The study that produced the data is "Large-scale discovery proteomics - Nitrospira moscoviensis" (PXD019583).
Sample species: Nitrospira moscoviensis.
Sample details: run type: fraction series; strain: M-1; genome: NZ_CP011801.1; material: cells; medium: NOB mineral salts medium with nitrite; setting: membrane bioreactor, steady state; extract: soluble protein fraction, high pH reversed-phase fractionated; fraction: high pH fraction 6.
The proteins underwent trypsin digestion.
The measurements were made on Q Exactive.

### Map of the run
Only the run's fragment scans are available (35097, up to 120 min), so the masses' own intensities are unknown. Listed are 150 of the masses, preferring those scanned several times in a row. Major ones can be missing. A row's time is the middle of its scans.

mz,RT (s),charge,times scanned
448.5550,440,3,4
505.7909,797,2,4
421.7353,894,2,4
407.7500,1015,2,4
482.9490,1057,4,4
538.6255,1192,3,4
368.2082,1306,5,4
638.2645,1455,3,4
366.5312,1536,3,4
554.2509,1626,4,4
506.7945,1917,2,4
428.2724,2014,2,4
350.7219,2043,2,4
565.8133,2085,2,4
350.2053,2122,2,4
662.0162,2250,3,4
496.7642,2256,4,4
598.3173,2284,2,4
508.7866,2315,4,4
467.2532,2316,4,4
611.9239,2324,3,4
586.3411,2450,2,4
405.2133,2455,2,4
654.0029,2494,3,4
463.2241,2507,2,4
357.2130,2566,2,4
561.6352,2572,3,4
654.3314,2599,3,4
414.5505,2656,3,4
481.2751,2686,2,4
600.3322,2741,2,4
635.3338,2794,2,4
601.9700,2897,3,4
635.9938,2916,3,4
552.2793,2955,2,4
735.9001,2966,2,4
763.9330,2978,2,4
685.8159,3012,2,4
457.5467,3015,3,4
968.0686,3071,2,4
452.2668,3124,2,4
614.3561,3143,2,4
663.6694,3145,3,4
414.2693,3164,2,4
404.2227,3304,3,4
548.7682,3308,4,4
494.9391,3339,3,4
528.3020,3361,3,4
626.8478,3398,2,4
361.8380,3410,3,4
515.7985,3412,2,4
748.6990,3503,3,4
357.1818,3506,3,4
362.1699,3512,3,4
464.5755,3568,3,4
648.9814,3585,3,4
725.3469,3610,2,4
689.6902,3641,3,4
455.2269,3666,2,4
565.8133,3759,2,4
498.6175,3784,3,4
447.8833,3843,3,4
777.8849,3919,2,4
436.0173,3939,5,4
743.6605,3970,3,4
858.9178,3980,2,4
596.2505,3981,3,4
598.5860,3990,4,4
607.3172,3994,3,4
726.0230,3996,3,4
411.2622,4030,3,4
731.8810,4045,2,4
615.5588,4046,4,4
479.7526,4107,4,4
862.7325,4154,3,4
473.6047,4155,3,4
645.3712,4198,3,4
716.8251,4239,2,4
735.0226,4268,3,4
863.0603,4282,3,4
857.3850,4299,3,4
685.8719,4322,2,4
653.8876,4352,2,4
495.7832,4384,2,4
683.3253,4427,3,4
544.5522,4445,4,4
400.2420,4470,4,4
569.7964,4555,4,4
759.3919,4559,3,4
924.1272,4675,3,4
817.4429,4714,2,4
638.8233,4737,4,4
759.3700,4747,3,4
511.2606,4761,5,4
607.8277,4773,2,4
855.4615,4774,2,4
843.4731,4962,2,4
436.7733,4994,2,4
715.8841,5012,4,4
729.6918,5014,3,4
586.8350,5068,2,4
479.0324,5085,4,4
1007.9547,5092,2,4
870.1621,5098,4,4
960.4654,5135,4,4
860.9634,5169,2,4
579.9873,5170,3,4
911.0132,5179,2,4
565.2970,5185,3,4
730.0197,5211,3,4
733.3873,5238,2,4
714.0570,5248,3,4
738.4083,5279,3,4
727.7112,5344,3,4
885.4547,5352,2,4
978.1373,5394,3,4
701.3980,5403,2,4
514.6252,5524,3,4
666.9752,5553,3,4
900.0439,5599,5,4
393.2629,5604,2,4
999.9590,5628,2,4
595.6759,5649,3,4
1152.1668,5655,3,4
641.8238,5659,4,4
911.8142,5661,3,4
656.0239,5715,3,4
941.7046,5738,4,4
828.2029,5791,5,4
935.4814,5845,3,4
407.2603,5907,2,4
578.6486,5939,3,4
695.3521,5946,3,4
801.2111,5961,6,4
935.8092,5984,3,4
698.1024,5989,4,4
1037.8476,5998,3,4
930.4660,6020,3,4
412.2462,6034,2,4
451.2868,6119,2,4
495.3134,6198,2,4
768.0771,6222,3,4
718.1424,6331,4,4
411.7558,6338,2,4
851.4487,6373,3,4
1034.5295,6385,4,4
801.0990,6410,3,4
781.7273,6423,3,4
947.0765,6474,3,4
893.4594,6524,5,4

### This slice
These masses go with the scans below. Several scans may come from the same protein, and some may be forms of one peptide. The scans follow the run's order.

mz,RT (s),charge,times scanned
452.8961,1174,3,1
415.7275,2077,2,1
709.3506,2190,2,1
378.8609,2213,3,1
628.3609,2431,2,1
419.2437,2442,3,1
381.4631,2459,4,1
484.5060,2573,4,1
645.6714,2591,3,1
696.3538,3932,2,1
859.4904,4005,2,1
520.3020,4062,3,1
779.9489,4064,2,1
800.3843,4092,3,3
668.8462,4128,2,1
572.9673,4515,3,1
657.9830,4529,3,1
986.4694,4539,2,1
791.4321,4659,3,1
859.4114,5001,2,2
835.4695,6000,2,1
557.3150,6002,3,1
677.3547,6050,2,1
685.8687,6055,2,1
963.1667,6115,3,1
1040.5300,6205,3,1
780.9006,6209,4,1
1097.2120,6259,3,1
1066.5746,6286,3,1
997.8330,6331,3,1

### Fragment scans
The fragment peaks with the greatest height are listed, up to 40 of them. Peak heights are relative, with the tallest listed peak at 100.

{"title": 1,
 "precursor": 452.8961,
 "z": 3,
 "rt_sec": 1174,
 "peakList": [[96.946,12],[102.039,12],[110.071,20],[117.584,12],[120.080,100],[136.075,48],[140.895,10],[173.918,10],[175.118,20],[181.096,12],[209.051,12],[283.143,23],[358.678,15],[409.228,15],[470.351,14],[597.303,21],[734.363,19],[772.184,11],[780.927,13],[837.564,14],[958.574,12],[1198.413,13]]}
Possible sequences:
#1 FYQALHTSPHR, 0.80
Protein: Ribonuclease VapC (vapC, A0A0K2GE12), if the peptide is right
Ion assignments: 120.080 is Imm-F; 136.075 is Imm-Y; 283.143 is a2; 597.303 is y5; 110.071 is Imm-H; 175.118 is y1; 734.363 is y6; 409.228 is y3; 358.678 is y6-H2O++

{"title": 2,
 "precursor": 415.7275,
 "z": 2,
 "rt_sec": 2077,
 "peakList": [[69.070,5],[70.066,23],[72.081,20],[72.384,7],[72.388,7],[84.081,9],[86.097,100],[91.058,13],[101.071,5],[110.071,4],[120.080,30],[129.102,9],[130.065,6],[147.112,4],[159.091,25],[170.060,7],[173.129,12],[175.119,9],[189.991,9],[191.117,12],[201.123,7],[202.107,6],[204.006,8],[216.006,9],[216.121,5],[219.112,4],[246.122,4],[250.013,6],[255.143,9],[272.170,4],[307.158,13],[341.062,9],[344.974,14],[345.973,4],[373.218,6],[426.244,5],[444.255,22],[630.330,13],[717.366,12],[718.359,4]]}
Possible sequences:
#1 ISWATPR, 0.99
Protein: HTH luxR-type domain-containing protein (NITMOv2_1813, A0A0K2GBB2)
Ion assignments: 86.097 is Imm-L/I; 159.091 is Imm-W; 70.066 is Imm-P; 444.255 is y4; 630.330 is y5; 307.158 is y5-NH3++; 717.366 is y6; 173.129 is a2; 175.119 is y1; 255.143 is y2-NH3; 201.123 is b2; 373.218 is y3; 426.244 is y4-H2O; 272.170 is y2

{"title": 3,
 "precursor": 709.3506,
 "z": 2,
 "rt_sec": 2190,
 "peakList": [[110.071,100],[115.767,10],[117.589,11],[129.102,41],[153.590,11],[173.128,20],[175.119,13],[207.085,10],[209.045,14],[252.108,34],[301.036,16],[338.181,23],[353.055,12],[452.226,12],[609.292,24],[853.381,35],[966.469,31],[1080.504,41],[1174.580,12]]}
Possible sequences:
#1 TVHNLGMQFASGR, 0.90
Protein: HTH luxR-type domain-containing protein (NITMOv2_1813, A0A0K2GBB2)
Ion assignments: 110.071 is Imm-H; 1080.504 is y10; 853.381 is y8; 252.108 is internal HN; 966.469 is y9; 609.292 is y11++; 338.181 is b3; 173.128 is a2; 175.119 is y1; 452.226 is b4

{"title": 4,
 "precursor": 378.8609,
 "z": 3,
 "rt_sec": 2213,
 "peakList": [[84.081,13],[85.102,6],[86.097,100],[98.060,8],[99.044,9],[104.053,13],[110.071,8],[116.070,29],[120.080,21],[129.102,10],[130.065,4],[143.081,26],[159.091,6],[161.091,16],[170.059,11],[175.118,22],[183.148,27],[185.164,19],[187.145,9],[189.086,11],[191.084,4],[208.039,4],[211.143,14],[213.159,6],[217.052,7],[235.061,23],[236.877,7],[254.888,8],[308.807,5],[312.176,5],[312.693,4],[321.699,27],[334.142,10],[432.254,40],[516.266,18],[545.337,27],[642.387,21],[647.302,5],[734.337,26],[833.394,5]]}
Possible sequences:
#1 STIVSMGFHR, 0.99
Protein: HTH luxR-type domain-containing protein (NITMOv2_1813, A0A0K2GBB2)
Ion assignments: 86.097 is Imm-L/I; 734.337 is y6; 175.118 is y1; 120.080 is Imm-F; 516.266 is y4; 161.091 is a2; 104.053 is Imm-M; 189.086 is b2; 110.071 is Imm-H; 647.302 is y5; 312.176 is y2

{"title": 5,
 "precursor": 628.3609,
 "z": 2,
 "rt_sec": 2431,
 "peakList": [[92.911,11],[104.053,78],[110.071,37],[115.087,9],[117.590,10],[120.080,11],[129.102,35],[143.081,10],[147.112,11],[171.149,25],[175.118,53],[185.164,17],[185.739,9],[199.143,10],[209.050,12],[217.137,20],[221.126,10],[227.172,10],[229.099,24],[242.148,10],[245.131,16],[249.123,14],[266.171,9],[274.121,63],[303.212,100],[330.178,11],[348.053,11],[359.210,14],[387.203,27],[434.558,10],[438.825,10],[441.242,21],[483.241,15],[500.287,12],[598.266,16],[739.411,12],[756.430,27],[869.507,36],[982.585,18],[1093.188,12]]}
Possible sequences:
#1 AAMLLQPLDKR, 0.99
Protein: HTH luxR-type domain-containing protein (NITMOv2_1813, A0A0K2GBB2)
Ion assignments: 303.212 is y2; 104.053 is Imm-M; 274.121 is b3; 175.118 is y1; 869.507 is y7; 387.203 is b4; 756.430 is y6; 217.137 is internal ML-CO; 245.131 is internal ML; 359.210 is a4; 739.411 is y6-NH3; 500.287 is b5; 143.081 is b2; 227.172 is internal LL; 242.148 is internal LQ; 115.087 is a2

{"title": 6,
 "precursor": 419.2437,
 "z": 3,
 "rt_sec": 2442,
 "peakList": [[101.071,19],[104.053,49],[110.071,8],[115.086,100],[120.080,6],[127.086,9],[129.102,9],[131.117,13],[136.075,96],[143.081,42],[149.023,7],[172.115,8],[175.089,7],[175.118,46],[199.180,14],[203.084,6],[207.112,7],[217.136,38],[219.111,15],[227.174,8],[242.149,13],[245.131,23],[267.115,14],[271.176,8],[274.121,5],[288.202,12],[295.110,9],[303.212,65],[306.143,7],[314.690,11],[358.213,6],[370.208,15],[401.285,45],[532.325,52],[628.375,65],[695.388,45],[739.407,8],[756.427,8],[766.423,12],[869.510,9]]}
Same neutral mass as scan 5, at another charge and at about the same time. The peaks in common include scan 5's b2, b3, y1, y2, y6 and y7.
Possible sequences:
#1 AAMLLQPLDKR, 0.99
Protein: HTH luxR-type domain-containing protein (NITMOv2_1813, A0A0K2GBB2)
Ion assignments: 115.086 is a2; 628.375 is y5; 303.212 is y2; 104.053 is Imm-M; 175.118 is y1; 143.081 is b2; 217.136 is internal ML-CO; 245.131 is internal ML; 101.071 is Imm-Q; 370.208 is y6-NH3++; 199.180 is internal LL-CO; 242.149 is internal LQ; 314.690 is y5++; 869.510 is y7; 756.427 is y6; 227.174 is internal LL; 739.407 is y6-NH3; 175.089 is internal AM-CO; 203.084 is internal AM; 358.213 is internal MLL; 274.121 is b3
Probably co-isolated: AAYMLIR (2+), giving 288.202 is y2; 306.143 is b3; 401.285 is y3; 532.325 is y4; 695.388 is y5; 766.423 is y6

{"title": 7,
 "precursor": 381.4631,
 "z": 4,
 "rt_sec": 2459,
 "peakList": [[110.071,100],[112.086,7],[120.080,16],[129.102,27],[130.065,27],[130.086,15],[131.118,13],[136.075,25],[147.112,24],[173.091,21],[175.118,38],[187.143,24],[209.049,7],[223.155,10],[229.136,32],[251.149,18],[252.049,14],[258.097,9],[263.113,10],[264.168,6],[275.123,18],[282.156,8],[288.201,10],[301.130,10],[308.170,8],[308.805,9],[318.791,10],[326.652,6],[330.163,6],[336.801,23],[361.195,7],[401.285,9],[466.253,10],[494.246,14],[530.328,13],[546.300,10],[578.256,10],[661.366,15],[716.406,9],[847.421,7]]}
Possible sequences: unidentified

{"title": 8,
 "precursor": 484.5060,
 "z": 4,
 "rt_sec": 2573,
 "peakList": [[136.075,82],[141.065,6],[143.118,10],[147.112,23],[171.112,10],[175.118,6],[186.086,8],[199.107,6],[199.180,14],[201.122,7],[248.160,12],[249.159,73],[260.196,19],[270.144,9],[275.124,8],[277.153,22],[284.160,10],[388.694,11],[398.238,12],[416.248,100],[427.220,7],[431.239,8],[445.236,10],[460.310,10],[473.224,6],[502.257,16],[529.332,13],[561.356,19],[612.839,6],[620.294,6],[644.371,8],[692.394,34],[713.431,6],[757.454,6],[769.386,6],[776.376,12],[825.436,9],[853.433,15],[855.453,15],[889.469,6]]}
Possible sequences:
#1 TPHHFVGINADGQTSIIK, 0.99
Protein: Phospho-2-dehydro-3-deoxyheptonate aldolase (aroF, A0A0K2GFW6)
Ion assignments: 147.112 is y1; 561.356 is y5; 260.196 is y2; 502.257 is b9++; 776.376 is b7; 388.694 is b7++; 171.112 is a2; 460.310 is y4; 445.236 is b8++; 431.239 is y8++; 199.107 is b2; 473.224 is b4; 620.294 is b5; 889.469 is b8
Probably co-isolated: LYYIPATK (2+), giving 248.160 is y2; 277.153 is b2; 416.248 is y4; 529.332 is y5; 692.394 is y6; 855.453 is y7

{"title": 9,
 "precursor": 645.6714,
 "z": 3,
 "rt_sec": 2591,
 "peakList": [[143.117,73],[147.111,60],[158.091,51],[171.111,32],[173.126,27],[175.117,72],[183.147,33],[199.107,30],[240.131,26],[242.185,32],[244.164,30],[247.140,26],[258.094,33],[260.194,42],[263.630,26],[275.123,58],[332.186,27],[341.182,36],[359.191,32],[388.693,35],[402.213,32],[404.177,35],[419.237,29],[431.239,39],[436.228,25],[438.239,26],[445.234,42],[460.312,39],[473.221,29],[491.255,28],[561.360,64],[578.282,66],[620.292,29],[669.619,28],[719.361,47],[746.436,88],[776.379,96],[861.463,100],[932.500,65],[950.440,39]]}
Same neutral mass as scan 8, in a different charge state and at about the same time. Shared peaks include that scan's b7, b7++, b8++, y1, y2, y4, y5 and y8++.
Possible sequences:
#1 TPHHFVGINADGQTSIIK, 0.99
Protein: Phospho-2-dehydro-3-deoxyheptonate aldolase (aroF, A0A0K2GFW6)
Ion assignments: 861.463 is y8; 776.379 is b7; 746.436 is y7; 932.500 is y9; 561.360 is y5; 147.111 is y1; 275.123 is internal HH; 719.361 is b6; 260.194 is y2; 445.234 is b8++; 460.312 is y4; 431.239 is y8++; 388.693 is b7++; 171.111 is a2; 242.185 is y2-H2O; 199.107 is b2; 620.292 is b5; 473.221 is b4; 436.228 is b8-H2O++

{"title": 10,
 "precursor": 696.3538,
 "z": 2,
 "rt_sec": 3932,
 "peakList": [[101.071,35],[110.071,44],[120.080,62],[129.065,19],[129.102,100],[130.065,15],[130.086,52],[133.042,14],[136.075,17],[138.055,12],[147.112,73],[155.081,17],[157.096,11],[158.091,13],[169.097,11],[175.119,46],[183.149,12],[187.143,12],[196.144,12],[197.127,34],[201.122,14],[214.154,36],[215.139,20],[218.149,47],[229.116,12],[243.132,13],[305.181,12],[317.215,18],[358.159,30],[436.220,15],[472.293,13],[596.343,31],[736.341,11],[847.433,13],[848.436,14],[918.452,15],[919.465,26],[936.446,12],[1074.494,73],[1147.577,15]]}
Possible sequences:
#1 QLVDTVNWMGTK, 0.90
Protein: histidine kinase (NITMOv2_2232, A0A0K2GCH3)
Ion assignments: 129.102 is y1-H2O; 147.112 is y1; 130.086 is y1-NH3; 214.154 is a2; 101.071 is a1; 436.220 is y4; 918.452 is y8-H2O; 305.181 is y3; 736.341 is y6

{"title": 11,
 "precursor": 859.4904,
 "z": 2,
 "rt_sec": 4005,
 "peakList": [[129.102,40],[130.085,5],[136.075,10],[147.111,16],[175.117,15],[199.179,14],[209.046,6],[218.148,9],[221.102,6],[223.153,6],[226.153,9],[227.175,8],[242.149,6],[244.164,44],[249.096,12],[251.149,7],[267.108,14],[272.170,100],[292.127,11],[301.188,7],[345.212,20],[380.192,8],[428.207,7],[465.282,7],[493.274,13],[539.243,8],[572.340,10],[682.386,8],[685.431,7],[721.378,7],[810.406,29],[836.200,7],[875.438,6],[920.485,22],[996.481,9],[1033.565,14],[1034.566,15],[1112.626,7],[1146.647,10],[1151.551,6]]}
Possible sequences:
#1 LIEHLDQAIIQVTPK, 0.99
Protein: HTH luxR-type domain-containing protein (NITMOv2_1813, A0A0K2GBB2)
Ion assignments: 244.164 is y2; 129.102 is y1-H2O; 920.485 is b8; 345.212 is y3; 147.111 is y1; 1034.566 is b9 isotope; 1033.565 is b9; 199.179 is a2; 493.274 is b4; 1146.647 is b10; 572.340 is y5; 226.153 is y2-H2O; 227.175 is b2; 380.192 is internal IEH; 1112.626 is y10; 465.282 is a4; 721.378 is b6; 130.085 is y1-NH3

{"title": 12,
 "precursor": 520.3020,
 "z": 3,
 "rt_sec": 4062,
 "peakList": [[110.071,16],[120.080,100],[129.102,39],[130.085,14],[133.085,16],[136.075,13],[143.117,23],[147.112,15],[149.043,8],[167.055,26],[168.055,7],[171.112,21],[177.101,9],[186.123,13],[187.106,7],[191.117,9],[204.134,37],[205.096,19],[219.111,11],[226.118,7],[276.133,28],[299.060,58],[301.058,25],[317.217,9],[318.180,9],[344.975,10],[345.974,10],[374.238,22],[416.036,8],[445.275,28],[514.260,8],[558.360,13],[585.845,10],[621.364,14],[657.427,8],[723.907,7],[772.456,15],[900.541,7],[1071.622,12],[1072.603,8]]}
Possible sequences:
#1 LGFAVGNKDVLAGLGK, 0.99
Protein: Aminotransferase (dapL, A0A0K2G7A0)
Ion assignments: 120.080 is Imm-F; 129.102 is y1-H2O; 204.134 is y2; 276.133 is internal GFA; 445.275 is y5; 143.117 is a2; 374.238 is y4; 171.112 is b2; 205.096 is internal GF; 772.456 is y8; 147.112 is y1; 621.364 is y13++; 130.085 is y1-NH3; 558.360 is y6; 186.123 is y2-H2O; 219.111 is internal FA; 585.845 is y12++; 177.101 is internal GF-CO; 318.180 is b3; 317.217 is y3; 191.117 is internal FA-CO; 657.427 is y7; 187.106 is y2-NH3; 900.541 is y9

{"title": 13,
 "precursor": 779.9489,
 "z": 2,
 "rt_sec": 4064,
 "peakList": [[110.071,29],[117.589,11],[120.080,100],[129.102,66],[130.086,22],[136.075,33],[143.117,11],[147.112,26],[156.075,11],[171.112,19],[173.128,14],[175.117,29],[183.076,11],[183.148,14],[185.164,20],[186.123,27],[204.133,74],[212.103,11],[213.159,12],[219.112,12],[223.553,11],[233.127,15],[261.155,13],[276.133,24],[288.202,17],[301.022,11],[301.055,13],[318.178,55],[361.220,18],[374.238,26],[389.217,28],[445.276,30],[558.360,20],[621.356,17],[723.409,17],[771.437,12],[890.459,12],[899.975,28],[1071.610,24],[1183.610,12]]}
Same neutral mass as scan 12, at another charge and at about the same time. Recurring here: that scan's b2, b3, y1, y2, y4, y5, y6 and y13++.
Possible sequences:
#1 LGFAVGNKDVLAGLGK, 0.99
Protein: Aminotransferase (dapL, A0A0K2G7A0)
Ion assignments: 120.080 is Imm-F; 204.133 is y2; 129.102 is y1-H2O; 318.178 is b3; 445.276 is y5; 389.217 is b4; 186.123 is y2-H2O; 374.238 is y4; 147.112 is y1; 1071.610 is y11; 276.133 is internal GFA; 130.086 is y1-NH3; 558.360 is y6; 185.164 is internal VL-CO; 171.112 is b2; 361.220 is a4; 621.356 is y13++; 723.409 is y15++; 219.112 is internal FA; 771.437 is precursor-NH3++; 213.159 is internal VL; 143.117 is a2

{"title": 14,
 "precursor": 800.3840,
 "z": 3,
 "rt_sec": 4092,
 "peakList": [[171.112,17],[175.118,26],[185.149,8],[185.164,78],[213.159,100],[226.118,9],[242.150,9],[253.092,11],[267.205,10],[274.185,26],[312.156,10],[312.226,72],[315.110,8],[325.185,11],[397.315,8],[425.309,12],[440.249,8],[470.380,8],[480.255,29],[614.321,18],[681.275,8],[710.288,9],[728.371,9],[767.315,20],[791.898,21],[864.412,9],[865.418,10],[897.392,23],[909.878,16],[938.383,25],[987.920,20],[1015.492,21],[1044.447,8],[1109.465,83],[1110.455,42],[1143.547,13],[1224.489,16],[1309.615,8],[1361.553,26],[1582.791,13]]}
Possible sequences:
#1 LVVIVGPC[Carbamidomethyl]SIHDPDAAC[Carbamidomethyl]DYAAR, 0.99
Protein: Phospho-2-dehydro-3-deoxyheptonate aldolase (aroF, A0A0K2GFW6)
Ion assignments: 213.159 is b2; 1109.465 is y10; 185.164 is a2; 312.226 is b3; 480.255 is y4; 175.118 is y1; 1361.553 is y12; 938.383 is y17++; 897.392 is y8; 987.920 is y18++; 909.878 is y16++; 1224.489 is y11; 1143.547 is y21++; 425.309 is b4; 253.092 is internal HD; 710.288 is internal PC[Carbamidomethyl]SIHD; 397.315 is a4; 1044.447 is y19++; 681.275 is y12++; 315.110 is internal GPC[Carbamidomethyl]
Probably co-isolated: GLATVTYLPVDKQGMVNPQDVR (3+), giving 171.112 is b2; 242.150 is b3; 274.185 is y2; 614.321 is y5; 1015.492 is y9; 1582.791 is y14

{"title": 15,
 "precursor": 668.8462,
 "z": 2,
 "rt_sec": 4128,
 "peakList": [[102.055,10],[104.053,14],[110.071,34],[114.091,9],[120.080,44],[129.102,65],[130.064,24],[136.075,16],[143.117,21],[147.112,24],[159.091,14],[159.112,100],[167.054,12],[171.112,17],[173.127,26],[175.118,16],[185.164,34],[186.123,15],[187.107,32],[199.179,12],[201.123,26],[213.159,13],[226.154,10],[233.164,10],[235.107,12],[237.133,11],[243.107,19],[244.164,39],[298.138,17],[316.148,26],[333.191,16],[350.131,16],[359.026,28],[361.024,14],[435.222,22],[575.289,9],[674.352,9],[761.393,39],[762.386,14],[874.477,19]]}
Possible sequences:
#1 ISDFISVNQWK, 0.99
Protein: HTH luxR-type domain-containing protein (NITMOv2_1813, A0A0K2GBB2)
Ion assignments: 129.102 is y1-H2O; 120.080 is Imm-F; 761.393 is y6; 173.127 is a2; 316.148 is b3; 201.123 is b2; 147.112 is y1; 874.477 is y7; 298.138 is b3-H2O; 333.191 is y2; 350.131 is internal SDF; 159.091 is Imm-W; 575.289 is y4; 674.352 is y5

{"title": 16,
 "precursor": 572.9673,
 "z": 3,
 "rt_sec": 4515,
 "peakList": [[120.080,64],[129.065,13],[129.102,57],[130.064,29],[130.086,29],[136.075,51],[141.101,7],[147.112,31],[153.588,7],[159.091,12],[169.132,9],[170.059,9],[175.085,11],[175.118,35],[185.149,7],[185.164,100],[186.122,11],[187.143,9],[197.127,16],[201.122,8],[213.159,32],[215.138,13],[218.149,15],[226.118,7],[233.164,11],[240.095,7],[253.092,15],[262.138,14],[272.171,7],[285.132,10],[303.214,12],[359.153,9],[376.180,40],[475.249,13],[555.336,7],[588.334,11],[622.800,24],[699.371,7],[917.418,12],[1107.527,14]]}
Possible sequences:
#1 LVLFHDEFQLVNDK, 0.99
Protein: histidine kinase (NITMOv2_2232, A0A0K2GCH3)
Ion assignments: 185.164 is a2; 120.080 is Imm-F; 129.102 is y1-H2O; 376.180 is y3; 213.159 is b2; 147.112 is y1; 130.086 is y1-NH3; 622.800 is y10++; 253.092 is internal HD; 1107.527 is y9; 262.138 is y2; 475.249 is y4; 588.334 is y5; 285.132 is internal FH; 359.153 is y3-NH3; 699.371 is y6-NH3

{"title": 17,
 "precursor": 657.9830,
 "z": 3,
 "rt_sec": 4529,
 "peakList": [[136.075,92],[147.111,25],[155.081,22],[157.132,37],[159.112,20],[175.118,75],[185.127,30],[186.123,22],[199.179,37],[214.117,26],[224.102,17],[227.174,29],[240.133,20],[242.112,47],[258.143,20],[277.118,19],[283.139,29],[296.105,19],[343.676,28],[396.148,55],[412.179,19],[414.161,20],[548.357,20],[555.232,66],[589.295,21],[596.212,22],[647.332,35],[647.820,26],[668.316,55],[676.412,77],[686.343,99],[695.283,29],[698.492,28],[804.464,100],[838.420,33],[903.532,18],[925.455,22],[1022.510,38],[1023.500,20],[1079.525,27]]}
Possible sequences:
#1 C[Carbamidomethyl]YNSAVVVGPSGLLGC[Carbamidomethyl]YR, 0.99
Protein: Putative N-carbamoyl-D-amino acid hydrolase (NITMOv2_3595, A0A0K2GHA1)
Ion assignments: 136.075 is Imm-Y; 175.118 is y1; 555.232 is y4; 668.316 is y5; 242.112 is internal GPS; 1022.510 is y9; 838.420 is y7; 695.283 is b6; 1079.525 is y10; 596.212 is b5; 925.455 is y8; 258.143 is internal SAV; 240.133 is internal SAV-H2O; 296.105 is a2; 224.102 is internal GPS-H2O

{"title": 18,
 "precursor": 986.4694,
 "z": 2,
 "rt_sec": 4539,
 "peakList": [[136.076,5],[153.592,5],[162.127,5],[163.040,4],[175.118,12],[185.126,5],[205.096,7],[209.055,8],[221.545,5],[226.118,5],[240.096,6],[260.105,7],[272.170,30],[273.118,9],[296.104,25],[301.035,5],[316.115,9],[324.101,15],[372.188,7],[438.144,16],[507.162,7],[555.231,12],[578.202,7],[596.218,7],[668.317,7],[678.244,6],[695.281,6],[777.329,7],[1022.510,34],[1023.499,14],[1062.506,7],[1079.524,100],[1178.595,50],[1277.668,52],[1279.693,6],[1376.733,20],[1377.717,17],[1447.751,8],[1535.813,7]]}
Same neutral mass as scan 17, in a different charge state and at about the same time. Shared peaks include that scan's b5, b6, y1, y4, y5, y9 and y10.
Possible sequences:
#1 C[Carbamidomethyl]YNSAVVVGPSGLLGC[Carbamidomethyl]YR, 0.99
Protein: Putative N-carbamoyl-D-amino acid hydrolase (NITMOv2_3595, A0A0K2GHA1)
Ion assignments: 1079.524 is y10; 1277.668 is y12; 1178.595 is y11; 1022.510 is y9; 296.104 is a2; 1376.733 is y13; 438.144 is b3; 324.101 is b2; 175.118 is y1; 555.231 is y4; 273.118 is internal NSA; 1447.751 is y14; 777.329 is b7-NH3; 372.188 is internal NSAV; 596.218 is b5; 507.162 is b4-H2O; 578.202 is b5-H2O; 668.317 is y5; 1062.506 is y10-NH3; 678.244 is b6-NH3; 695.281 is b6; 136.076 is Imm-Y

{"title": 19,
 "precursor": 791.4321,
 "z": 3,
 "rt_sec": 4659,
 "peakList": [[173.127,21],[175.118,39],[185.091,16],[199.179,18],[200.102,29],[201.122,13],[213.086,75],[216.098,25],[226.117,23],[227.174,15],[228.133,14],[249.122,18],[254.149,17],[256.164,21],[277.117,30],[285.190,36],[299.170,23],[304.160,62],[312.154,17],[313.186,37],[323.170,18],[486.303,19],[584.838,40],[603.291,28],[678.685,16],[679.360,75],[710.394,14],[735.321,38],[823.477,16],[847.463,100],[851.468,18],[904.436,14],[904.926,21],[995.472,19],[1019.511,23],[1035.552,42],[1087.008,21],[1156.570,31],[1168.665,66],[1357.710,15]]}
Possible sequences:
#1 LLSQSTLLSAPPQPLDVELHGR as its M+1 isotope, 0.55
Protein: HTH luxR-type domain-containing protein (NITMOv2_1813, A0A0K2GBB2), if the peptide is right
Ion assignments: 679.360 is y12++; 1035.552 is y9; 175.118 is y1; 199.179 is a2; 1357.710 is y12; 227.174 is b2; 710.394 is y6

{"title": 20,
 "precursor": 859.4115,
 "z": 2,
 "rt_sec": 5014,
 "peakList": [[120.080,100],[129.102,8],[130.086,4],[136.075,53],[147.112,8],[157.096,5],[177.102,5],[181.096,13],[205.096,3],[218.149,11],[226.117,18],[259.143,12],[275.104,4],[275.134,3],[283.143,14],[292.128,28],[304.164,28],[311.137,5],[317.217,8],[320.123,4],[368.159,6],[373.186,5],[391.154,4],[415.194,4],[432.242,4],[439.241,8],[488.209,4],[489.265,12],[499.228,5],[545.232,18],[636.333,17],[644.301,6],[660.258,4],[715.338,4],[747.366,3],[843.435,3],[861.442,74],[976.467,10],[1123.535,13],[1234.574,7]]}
Possible sequences:
#1 VGFYQFDPQFGDVAK, 0.99
Protein: Putative N-carbamoyl-D-amino acid hydrolase (NITMOv2_3595, A0A0K2GHA1)
Ion assignments: 120.080 is Imm-F; 861.442 is y8; 136.075 is Imm-Y; 304.164 is b3; 292.128 is internal YQ; 545.232 is internal PQFGD; 226.117 is internal PQ; 636.333 is y6; 283.143 is internal FY-CO; 1123.535 is y10; 489.265 is y5; 218.149 is y2; 976.467 is y9; 317.217 is y3; 147.112 is y1; 129.102 is a2; 1234.574 is y11-NH3; 368.159 is internal GFY; 644.301 is internal PQFGDV; 311.137 is internal FY; 157.096 is b2; 373.186 is internal PQF; 177.102 is internal GF-CO; 130.086 is y1-NH3; 432.242 is y4; 488.209 is internal QFDP; 320.123 is internal FGD; 843.435 is y8-H2O; 205.096 is internal GF; 747.366 is y7-NH3

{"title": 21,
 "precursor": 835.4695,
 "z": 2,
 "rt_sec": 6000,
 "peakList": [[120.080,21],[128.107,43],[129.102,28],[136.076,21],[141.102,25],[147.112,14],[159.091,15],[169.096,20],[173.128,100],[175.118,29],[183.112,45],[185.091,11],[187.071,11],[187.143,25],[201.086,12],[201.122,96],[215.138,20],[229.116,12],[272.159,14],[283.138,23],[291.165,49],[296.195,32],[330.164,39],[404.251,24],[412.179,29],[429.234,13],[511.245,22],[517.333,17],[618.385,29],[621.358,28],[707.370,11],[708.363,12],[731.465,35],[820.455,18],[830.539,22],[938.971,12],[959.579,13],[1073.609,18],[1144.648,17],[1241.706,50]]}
Possible sequences:
#1 VTLDPANEVLTLIGSK, 0.99
Protein: Aminotransferase (dapL, A0A0K2G7A0)
Ion assignments: 173.128 is a2; 201.122 is b2; 1241.706 is y12; 291.165 is y3; 183.112 is b2-H2O; 330.164 is internal TLD; 731.465 is y7; 296.195 is b3-H2O; 618.385 is y6; 412.179 is internal PANE; 621.358 is y12++; 129.102 is y1-H2O; 187.143 is internal TL-CO; 141.102 is internal PA-CO; 404.251 is y4; 283.138 is internal PAN; 830.539 is y8; 215.138 is internal TL; 169.096 is internal PA; 1073.609 is y10; 517.333 is y5; 1144.648 is y11; 147.112 is y1; 959.579 is y9; 429.234 is b4; 229.116 is internal LD

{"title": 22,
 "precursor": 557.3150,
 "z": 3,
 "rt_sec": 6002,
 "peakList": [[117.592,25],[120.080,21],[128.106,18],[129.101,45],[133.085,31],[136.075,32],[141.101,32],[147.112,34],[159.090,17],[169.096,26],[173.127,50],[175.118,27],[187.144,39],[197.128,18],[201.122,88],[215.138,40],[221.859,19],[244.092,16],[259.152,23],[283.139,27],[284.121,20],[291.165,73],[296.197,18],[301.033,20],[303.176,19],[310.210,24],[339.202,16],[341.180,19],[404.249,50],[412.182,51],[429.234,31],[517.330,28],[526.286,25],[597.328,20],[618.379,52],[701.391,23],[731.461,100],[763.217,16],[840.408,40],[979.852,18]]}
Same neutral mass as scan 21, in a different charge state and at about the same time. Recurring here: that scan's b2, b4, y1, y3, y4, y5, y6 and y7.
Possible sequences:
#1 VTLDPANEVLTLIGSK, 0.99
Protein: Aminotransferase (dapL, A0A0K2G7A0)
Ion assignments: 731.461 is y7; 201.122 is b2; 291.165 is y3; 618.379 is y6; 412.182 is internal PANE; 173.127 is a2; 404.249 is y4; 129.101 is y1-H2O; 840.408 is b8; 215.138 is internal TL; 187.144 is internal TL-CO; 147.112 is y1; 141.101 is internal PA-CO; 429.234 is b4; 517.330 is y5; 283.139 is internal PAN; 169.096 is internal PA; 526.286 is b5; 597.328 is b6; 284.121 is internal DPA; 296.197 is b3-H2O; 197.128 is internal TL-H2O; 244.092 is internal NE

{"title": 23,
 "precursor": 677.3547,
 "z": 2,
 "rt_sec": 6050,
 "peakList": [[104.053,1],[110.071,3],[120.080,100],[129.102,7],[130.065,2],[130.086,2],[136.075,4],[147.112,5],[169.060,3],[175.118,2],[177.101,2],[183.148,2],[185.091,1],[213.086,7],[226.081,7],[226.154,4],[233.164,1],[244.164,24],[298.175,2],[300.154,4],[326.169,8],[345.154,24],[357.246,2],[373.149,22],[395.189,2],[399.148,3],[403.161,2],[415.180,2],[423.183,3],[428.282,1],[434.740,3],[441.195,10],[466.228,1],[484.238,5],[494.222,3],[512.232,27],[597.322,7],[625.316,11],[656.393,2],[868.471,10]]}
Possible sequences:
#1 AN[Ammonia-loss]GFLPDLDAIPK, 0.70
Protein: Aminotransferase (dapL, A0A0K2G7A0), if the peptide is right
Ion assignments: 120.080 is Imm-F; 512.232 is internal PDLDA; 244.164 is y2; 345.154 is a4; 373.149 is b4; 625.316 is internal PDLDAI; 441.195 is internal PDLD; 868.471 is y8; 326.169 is internal LPD; 226.081 is b3; 213.086 is internal PD; 129.102 is y1-H2O; 147.112 is y1; 300.154 is internal LDA; 226.154 is y2-H2O; 169.060 is b2; 434.740 is y8++; 656.393 is y6; 415.180 is internal DLDA; 130.086 is y1-NH3; 357.246 is y3; 428.282 is y4; 185.091 is internal PD-CO

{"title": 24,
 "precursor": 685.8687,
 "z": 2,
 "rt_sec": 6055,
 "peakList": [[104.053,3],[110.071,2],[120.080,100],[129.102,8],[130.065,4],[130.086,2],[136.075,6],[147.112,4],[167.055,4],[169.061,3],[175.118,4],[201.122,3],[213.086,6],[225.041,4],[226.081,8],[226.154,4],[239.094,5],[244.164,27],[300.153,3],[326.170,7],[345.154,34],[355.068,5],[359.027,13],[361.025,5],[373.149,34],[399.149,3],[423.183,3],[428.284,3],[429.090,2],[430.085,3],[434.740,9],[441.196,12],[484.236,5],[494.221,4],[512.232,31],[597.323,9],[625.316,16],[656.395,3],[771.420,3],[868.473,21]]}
Possible sequences:
#1 ANGFLPDLDAIPK, 0.99
Protein: Aminotransferase (dapL, A0A0K2G7A0)
Ion assignments: 120.080 is Imm-F; 373.149 is b4-NH3; 512.232 is internal PDLDA; 244.164 is y2; 868.473 is y8; 625.316 is internal PDLDAI; 441.196 is internal PDLD; 434.740 is y8++; 226.081 is b3-NH3; 129.102 is y1-H2O; 326.170 is internal LPD; 213.086 is internal PD; 147.112 is y1; 226.154 is y2-H2O; 300.153 is internal LDA; 656.395 is y6; 771.420 is y7; 428.284 is y4; 169.061 is b2-NH3; 130.086 is y1-NH3

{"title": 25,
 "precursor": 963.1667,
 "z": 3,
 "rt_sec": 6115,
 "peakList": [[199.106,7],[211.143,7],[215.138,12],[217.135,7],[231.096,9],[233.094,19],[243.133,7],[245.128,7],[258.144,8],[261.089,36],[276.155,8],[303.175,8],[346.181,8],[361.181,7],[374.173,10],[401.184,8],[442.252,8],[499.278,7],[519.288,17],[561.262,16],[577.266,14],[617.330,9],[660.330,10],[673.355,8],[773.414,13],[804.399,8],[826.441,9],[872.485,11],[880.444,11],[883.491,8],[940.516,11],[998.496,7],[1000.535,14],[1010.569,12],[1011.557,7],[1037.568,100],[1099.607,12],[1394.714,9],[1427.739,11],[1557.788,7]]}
Possible sequences:
#1 TPMASIQEGTHLLLDEIPGPLLQEQR as its M+1 isotope, 0.90
Protein: histidine kinase (NITMOv2_2232, A0A0K2GCH3)
Ion assignments: 1037.568 is y9; 519.288 is y9++; 577.266 is b11++; 215.138 is internal EI-CO; 940.516 is y8; 1394.714 is y12; 442.252 is y7++; 303.175 is y2; 401.184 is b4; 804.399 is b15++; 883.491 is y7; 673.355 is y5; 199.106 is b2; 211.143 is internal IP; 243.133 is internal EI

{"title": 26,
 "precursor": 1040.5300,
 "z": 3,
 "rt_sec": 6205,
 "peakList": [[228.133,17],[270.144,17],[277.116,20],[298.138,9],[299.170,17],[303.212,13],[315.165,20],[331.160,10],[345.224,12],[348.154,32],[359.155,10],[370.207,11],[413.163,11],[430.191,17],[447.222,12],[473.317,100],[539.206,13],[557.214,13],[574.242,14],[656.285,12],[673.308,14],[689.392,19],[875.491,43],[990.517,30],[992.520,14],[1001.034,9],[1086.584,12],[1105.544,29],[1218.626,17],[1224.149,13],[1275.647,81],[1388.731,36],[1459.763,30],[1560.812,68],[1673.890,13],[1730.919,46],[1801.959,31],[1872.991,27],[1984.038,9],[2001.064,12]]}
Possible sequences:
#1 SNLDSGVFEAVQAAGITALGLDDSVTDGIRK, 0.99
Protein: Aminotransferase (dapL, A0A0K2G7A0)
Ion assignments: 473.317 is y4; 1275.647 is y12; 1560.812 is y15; 1730.919 is y17; 875.491 is y8; 1388.731 is y13; 348.154 is internal FEA; 1801.959 is y18; 990.517 is y9; 1459.763 is y14; 1105.544 is y10; 1872.991 is y19; 315.165 is b3; 277.116 is internal FE; 689.392 is y6; 299.170 is internal AVQ; 228.133 is internal NL; 430.191 is b4; 1218.626 is y11; 992.520 is y20-NH3++; 673.308 is b7; 574.242 is b6; 303.212 is y2; 557.214 is b6-NH3; 1673.890 is y16; 656.285 is b7-NH3; 2001.064 is y20; 447.222 is internal VFEA; 413.163 is b4-NH3; 370.207 is internal AVQA; 359.155 is internal DSGV; 298.138 is b3-NH3; 1001.034 is y20++; 1984.038 is y20-NH3

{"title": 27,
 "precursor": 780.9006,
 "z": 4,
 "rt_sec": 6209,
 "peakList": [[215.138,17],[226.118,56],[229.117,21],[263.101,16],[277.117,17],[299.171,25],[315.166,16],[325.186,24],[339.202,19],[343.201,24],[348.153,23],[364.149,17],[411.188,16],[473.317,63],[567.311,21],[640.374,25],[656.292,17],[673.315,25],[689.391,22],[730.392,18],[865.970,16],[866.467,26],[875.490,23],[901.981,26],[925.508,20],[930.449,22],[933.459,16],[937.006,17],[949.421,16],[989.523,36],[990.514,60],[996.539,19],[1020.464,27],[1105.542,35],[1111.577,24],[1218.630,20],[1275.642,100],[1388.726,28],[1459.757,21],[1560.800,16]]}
Possible sequences:
#1 SNLDSGVFEAVQAAGITALGLDDSVTDGIRK as its M+1 isotope, 0.98
Protein: Aminotransferase (dapL, A0A0K2G7A0)
Ion assignments: 1275.642 is y12; 473.317 is y4; 990.514 is y9; 1105.542 is y10; 1388.726 is y13; 1020.464 is b10; 866.467 is y17++ isotope; 299.171 is internal AVQ; 673.315 is b7; 875.490 is y8; 348.153 is internal FEA; 689.391 is y6; 1459.757 is y14; 229.117 is internal LD; 1218.630 is y11; 730.392 is y14++; 277.117 is internal FE; 215.138 is internal IT; 937.006 is y19++; 656.292 is b7-NH3; 1560.800 is y15; 949.421 is b9; 865.970 is y17++; 315.166 is b3

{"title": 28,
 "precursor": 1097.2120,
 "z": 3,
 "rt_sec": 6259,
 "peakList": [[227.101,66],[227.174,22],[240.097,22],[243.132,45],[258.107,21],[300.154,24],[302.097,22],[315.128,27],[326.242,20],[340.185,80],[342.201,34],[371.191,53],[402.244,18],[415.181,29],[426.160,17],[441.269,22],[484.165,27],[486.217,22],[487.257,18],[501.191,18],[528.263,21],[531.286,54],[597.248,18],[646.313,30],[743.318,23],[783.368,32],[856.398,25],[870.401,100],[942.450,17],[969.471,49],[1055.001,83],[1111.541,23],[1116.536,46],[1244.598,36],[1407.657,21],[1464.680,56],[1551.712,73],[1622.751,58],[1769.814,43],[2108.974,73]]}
Possible sequences:
#1 LEQADADLIVLPELFASGYQFVSHDEVQR, 0.99
Protein: Putative N-carbamoyl-D-amino acid hydrolase (NITMOv2_3595, A0A0K2GHA1)
Ion assignments: 870.401 is y7; 1055.001 is y18++; 340.185 is internal LPE; 1551.712 is y13; 2108.974 is y18; 227.101 is internal PE; 1622.751 is y14; 1464.680 is y12; 531.286 is y4; 371.191 is b3; 1116.536 is y9; 243.132 is b2; 1769.814 is y15; 1244.598 is y10; 342.201 is internal DLI; 783.368 is y6; 646.313 is y5; 415.181 is internal DADL; 315.128 is internal QAD; 856.398 is b8; 300.154 is internal ADL; 743.318 is b7; 1111.541 is y19++; 227.174 is internal LI; 441.269 is internal DLIV; 302.097 is internal DAD; 240.097 is internal EQ-H2O; 1407.657 is y11; 258.107 is internal EQ; 326.242 is internal LIV; 402.244 is y3

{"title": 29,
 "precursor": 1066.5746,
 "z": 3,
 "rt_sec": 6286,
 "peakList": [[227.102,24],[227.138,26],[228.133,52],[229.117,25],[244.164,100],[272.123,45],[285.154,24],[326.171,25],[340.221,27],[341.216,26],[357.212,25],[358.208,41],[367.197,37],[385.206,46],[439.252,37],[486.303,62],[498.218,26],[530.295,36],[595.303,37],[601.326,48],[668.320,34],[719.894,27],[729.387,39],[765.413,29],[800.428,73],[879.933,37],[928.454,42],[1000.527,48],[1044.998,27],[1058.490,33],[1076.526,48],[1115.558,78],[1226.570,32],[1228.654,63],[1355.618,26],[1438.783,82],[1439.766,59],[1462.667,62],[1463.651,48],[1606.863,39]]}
Possible sequences:
#1 GVDIINLGIGDPDLPTPAPIIDSLAQAATNPK as its M+1 isotope, 0.90
Protein: Aminotransferase (dapL, A0A0K2G7A0)
Ion assignments: 244.164 is y2; 1438.783 is y14; 1115.558 is y11; 800.428 is y8; 1228.654 is y12; 228.133 is internal IN; 601.326 is y6; 1000.527 is y10; 385.206 is b4; 272.123 is b3; 358.208 is y3; 1606.863 is y16; 729.387 is y7; 439.252 is internal PIID; 595.303 is b6-NH3; 367.197 is b4-H2O; 530.295 is y5; 765.413 is b8-NH3; 719.894 is y14++; 227.138 is y2-NH3; 341.216 is internal IIN; 326.171 is internal PDL; 229.117 is internal DI; 357.212 is a4; 285.154 is internal NLG

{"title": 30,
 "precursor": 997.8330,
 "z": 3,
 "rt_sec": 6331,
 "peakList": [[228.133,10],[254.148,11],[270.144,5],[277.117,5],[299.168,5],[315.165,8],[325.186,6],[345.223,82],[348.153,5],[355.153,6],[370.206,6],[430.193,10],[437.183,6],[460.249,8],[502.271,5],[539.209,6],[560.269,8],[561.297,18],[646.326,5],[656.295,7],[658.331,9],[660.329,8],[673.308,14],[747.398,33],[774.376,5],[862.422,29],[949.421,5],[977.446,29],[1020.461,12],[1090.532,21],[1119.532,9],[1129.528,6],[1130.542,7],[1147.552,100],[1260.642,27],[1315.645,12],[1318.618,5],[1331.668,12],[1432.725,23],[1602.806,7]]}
Compared with scan 26, this peptide measures about 128.09 Da lighter. Recurring here: scan 26's b3, b4 and b7. Shifted by that mass: scan 26's y4 to 345.223 (y3 here), y6 to 561.297 (y5 here), y8 to 747.398 (y7 here), y9 to 862.422 (y8 here), y10 to 977.446 (y9 here).
Possible sequences:
#1 SNLDSGVFEAVQAAGITALGLDDSVTDGIR, 0.99
Protein: Aminotransferase (dapL, A0A0K2G7A0)
Ion assignments: 1147.552 is y11; 345.223 is y3; 747.398 is y7; 977.446 is y9; 862.422 is y8; 1260.642 is y12; 1432.725 is y14; 1090.532 is y10; 561.297 is y5; 673.308 is b7; 1331.668 is y13; 1020.461 is b10; 228.133 is internal NL; 430.193 is b4; 1119.532 is b11; 315.165 is b3; 460.249 is y4; 656.295 is b7-NH3; 1602.806 is y16; 1130.542 is y11-NH3; 1129.528 is y11-H2O; 370.206 is internal AVQA; 299.168 is internal AVQ; 1318.618 is b13; 949.421 is b9; 277.117 is internal FE; 348.153 is internal FEA

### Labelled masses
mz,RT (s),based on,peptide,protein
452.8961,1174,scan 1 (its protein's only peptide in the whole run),FYQALHTSPHR (uncertain),"vapC, if the peptide is right (rests on one peptide)"
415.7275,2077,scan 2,ISWATPR,HTH luxR-type domain-containing protein (A0A0K2GBB2)
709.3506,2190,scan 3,TVHNLGMQFASGR,HTH luxR-type domain-containing protein (A0A0K2GBB2)
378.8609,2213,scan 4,STIVSMGFHR,HTH luxR-type domain-containing protein (A0A0K2GBB2)
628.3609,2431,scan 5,AAMLLQPLDKR,HTH luxR-type domain-containing protein (A0A0K2GBB2)
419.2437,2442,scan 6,AAMLLQPLDKR,HTH luxR-type domain-containing protein (A0A0K2GBB2)
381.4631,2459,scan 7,not assigned,-
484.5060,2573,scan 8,TPHHFVGINADGQTSIIK,aroF
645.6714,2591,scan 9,TPHHFVGINADGQTSIIK,aroF
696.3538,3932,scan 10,QLVDTVNWMGTK,histidine kinase (A0A0K2GCH3)
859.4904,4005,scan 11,LIEHLDQAIIQVTPK,HTH luxR-type domain-containing protein (A0A0K2GBB2)
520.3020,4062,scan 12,LGFAVGNKDVLAGLGK,dapL
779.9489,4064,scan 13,LGFAVGNKDVLAGLGK,dapL
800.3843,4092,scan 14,LVVIVGPC[Carbamidomethyl]SIHDPDAAC[Carbamidomethyl]DYAAR,aroF
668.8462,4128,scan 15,ISDFISVNQWK,HTH luxR-type domain-containing protein (A0A0K2GBB2)
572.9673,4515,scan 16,LVLFHDEFQLVNDK,histidine kinase (A0A0K2GCH3)
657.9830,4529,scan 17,C[Carbamidomethyl]YNSAVVVGPSGLLGC[Carbamidomethyl]YR,Putative N-carbamoyl-D-amino acid hydrolase (A0A0K2GHA1)
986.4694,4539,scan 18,C[Carbamidomethyl]YNSAVVVGPSGLLGC[Carbamidomethyl]YR,Putative N-carbamoyl-D-amino acid hydrolase (A0A0K2GHA1)
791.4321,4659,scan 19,LLSQSTLLSAPPQPLDVELHGR as its M+1 isotope (uncertain),"HTH luxR-type domain-containing protein (A0A0K2GBB2), if the peptide is right"
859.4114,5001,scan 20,VGFYQFDPQFGDVAK,Putative N-carbamoyl-D-amino acid hydrolase (A0A0K2GHA1)
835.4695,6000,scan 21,VTLDPANEVLTLIGSK,dapL
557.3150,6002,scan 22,VTLDPANEVLTLIGSK,dapL
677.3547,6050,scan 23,AN[Ammonia-loss]GFLPDLDAIPK (uncertain),"dapL, if the peptide is right"
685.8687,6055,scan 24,ANGFLPDLDAIPK,dapL
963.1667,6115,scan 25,TPMASIQEGTHLLLDEIPGPLLQEQR as its M+1 isotope,histidine kinase (A0A0K2GCH3)
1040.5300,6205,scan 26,SNLDSGVFEAVQAAGITALGLDDSVTDGIRK,dapL
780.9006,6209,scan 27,SNLDSGVFEAVQAAGITALGLDDSVTDGIRK as its M+1 isotope,dapL
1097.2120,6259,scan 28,LEQADADLIVLPELFASGYQFVSHDEVQR,Putative N-carbamoyl-D-amino acid hydrolase (A0A0K2GHA1)
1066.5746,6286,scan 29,GVDIINLGIGDPDLPTPAPIIDSLAQAATNPK as its M+1 isotope,dapL
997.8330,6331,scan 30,SNLDSGVFEAVQAAGITALGLDDSVTDGIR,dapL

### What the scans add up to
- Scans 2, 3, 4, 5, 6, 11 and 15: 6 peptides of HTH luxR-type domain-containing protein (NITMOv2_1813, A0A0K2GBB2). These scans cover residues 102-112, 126-138, 141-150, 193-207 and 210-227 of its 365 residues. Scan 19 may belong here too.
- Scans 8, 9 and 14: 2 peptides of Phospho-2-dehydro-3-deoxyheptonate aldolase (aroF, A0A0K2GFW6). These scans cover residues 55-76 and 206-223 of its 352 residues.
- Scans 10, 16 and 25: 3 peptides of histidine kinase (NITMOv2_2232, A0A0K2GCH3). These scans cover residues 136-149, 256-267 and 288-313 of its 509 residues.
- Scans 12, 13, 21, 22, 24, 26, 27, 29 and 30: 6 peptides of Aminotransferase (dapL, A0A0K2G7A0). These scans cover residues 34-65, 92-107, 153-165, 252-267 and 270-300 of its 391 residues. Scan 23 may belong here too.
- Scans 17, 18, 20 and 28: 3 peptides of Putative N-carbamoyl-D-amino acid hydrolase (NITMOv2_3595, A0A0K2GHA1). These scans cover residues 3-17, 26-54 and 91-108 of its 263 residues.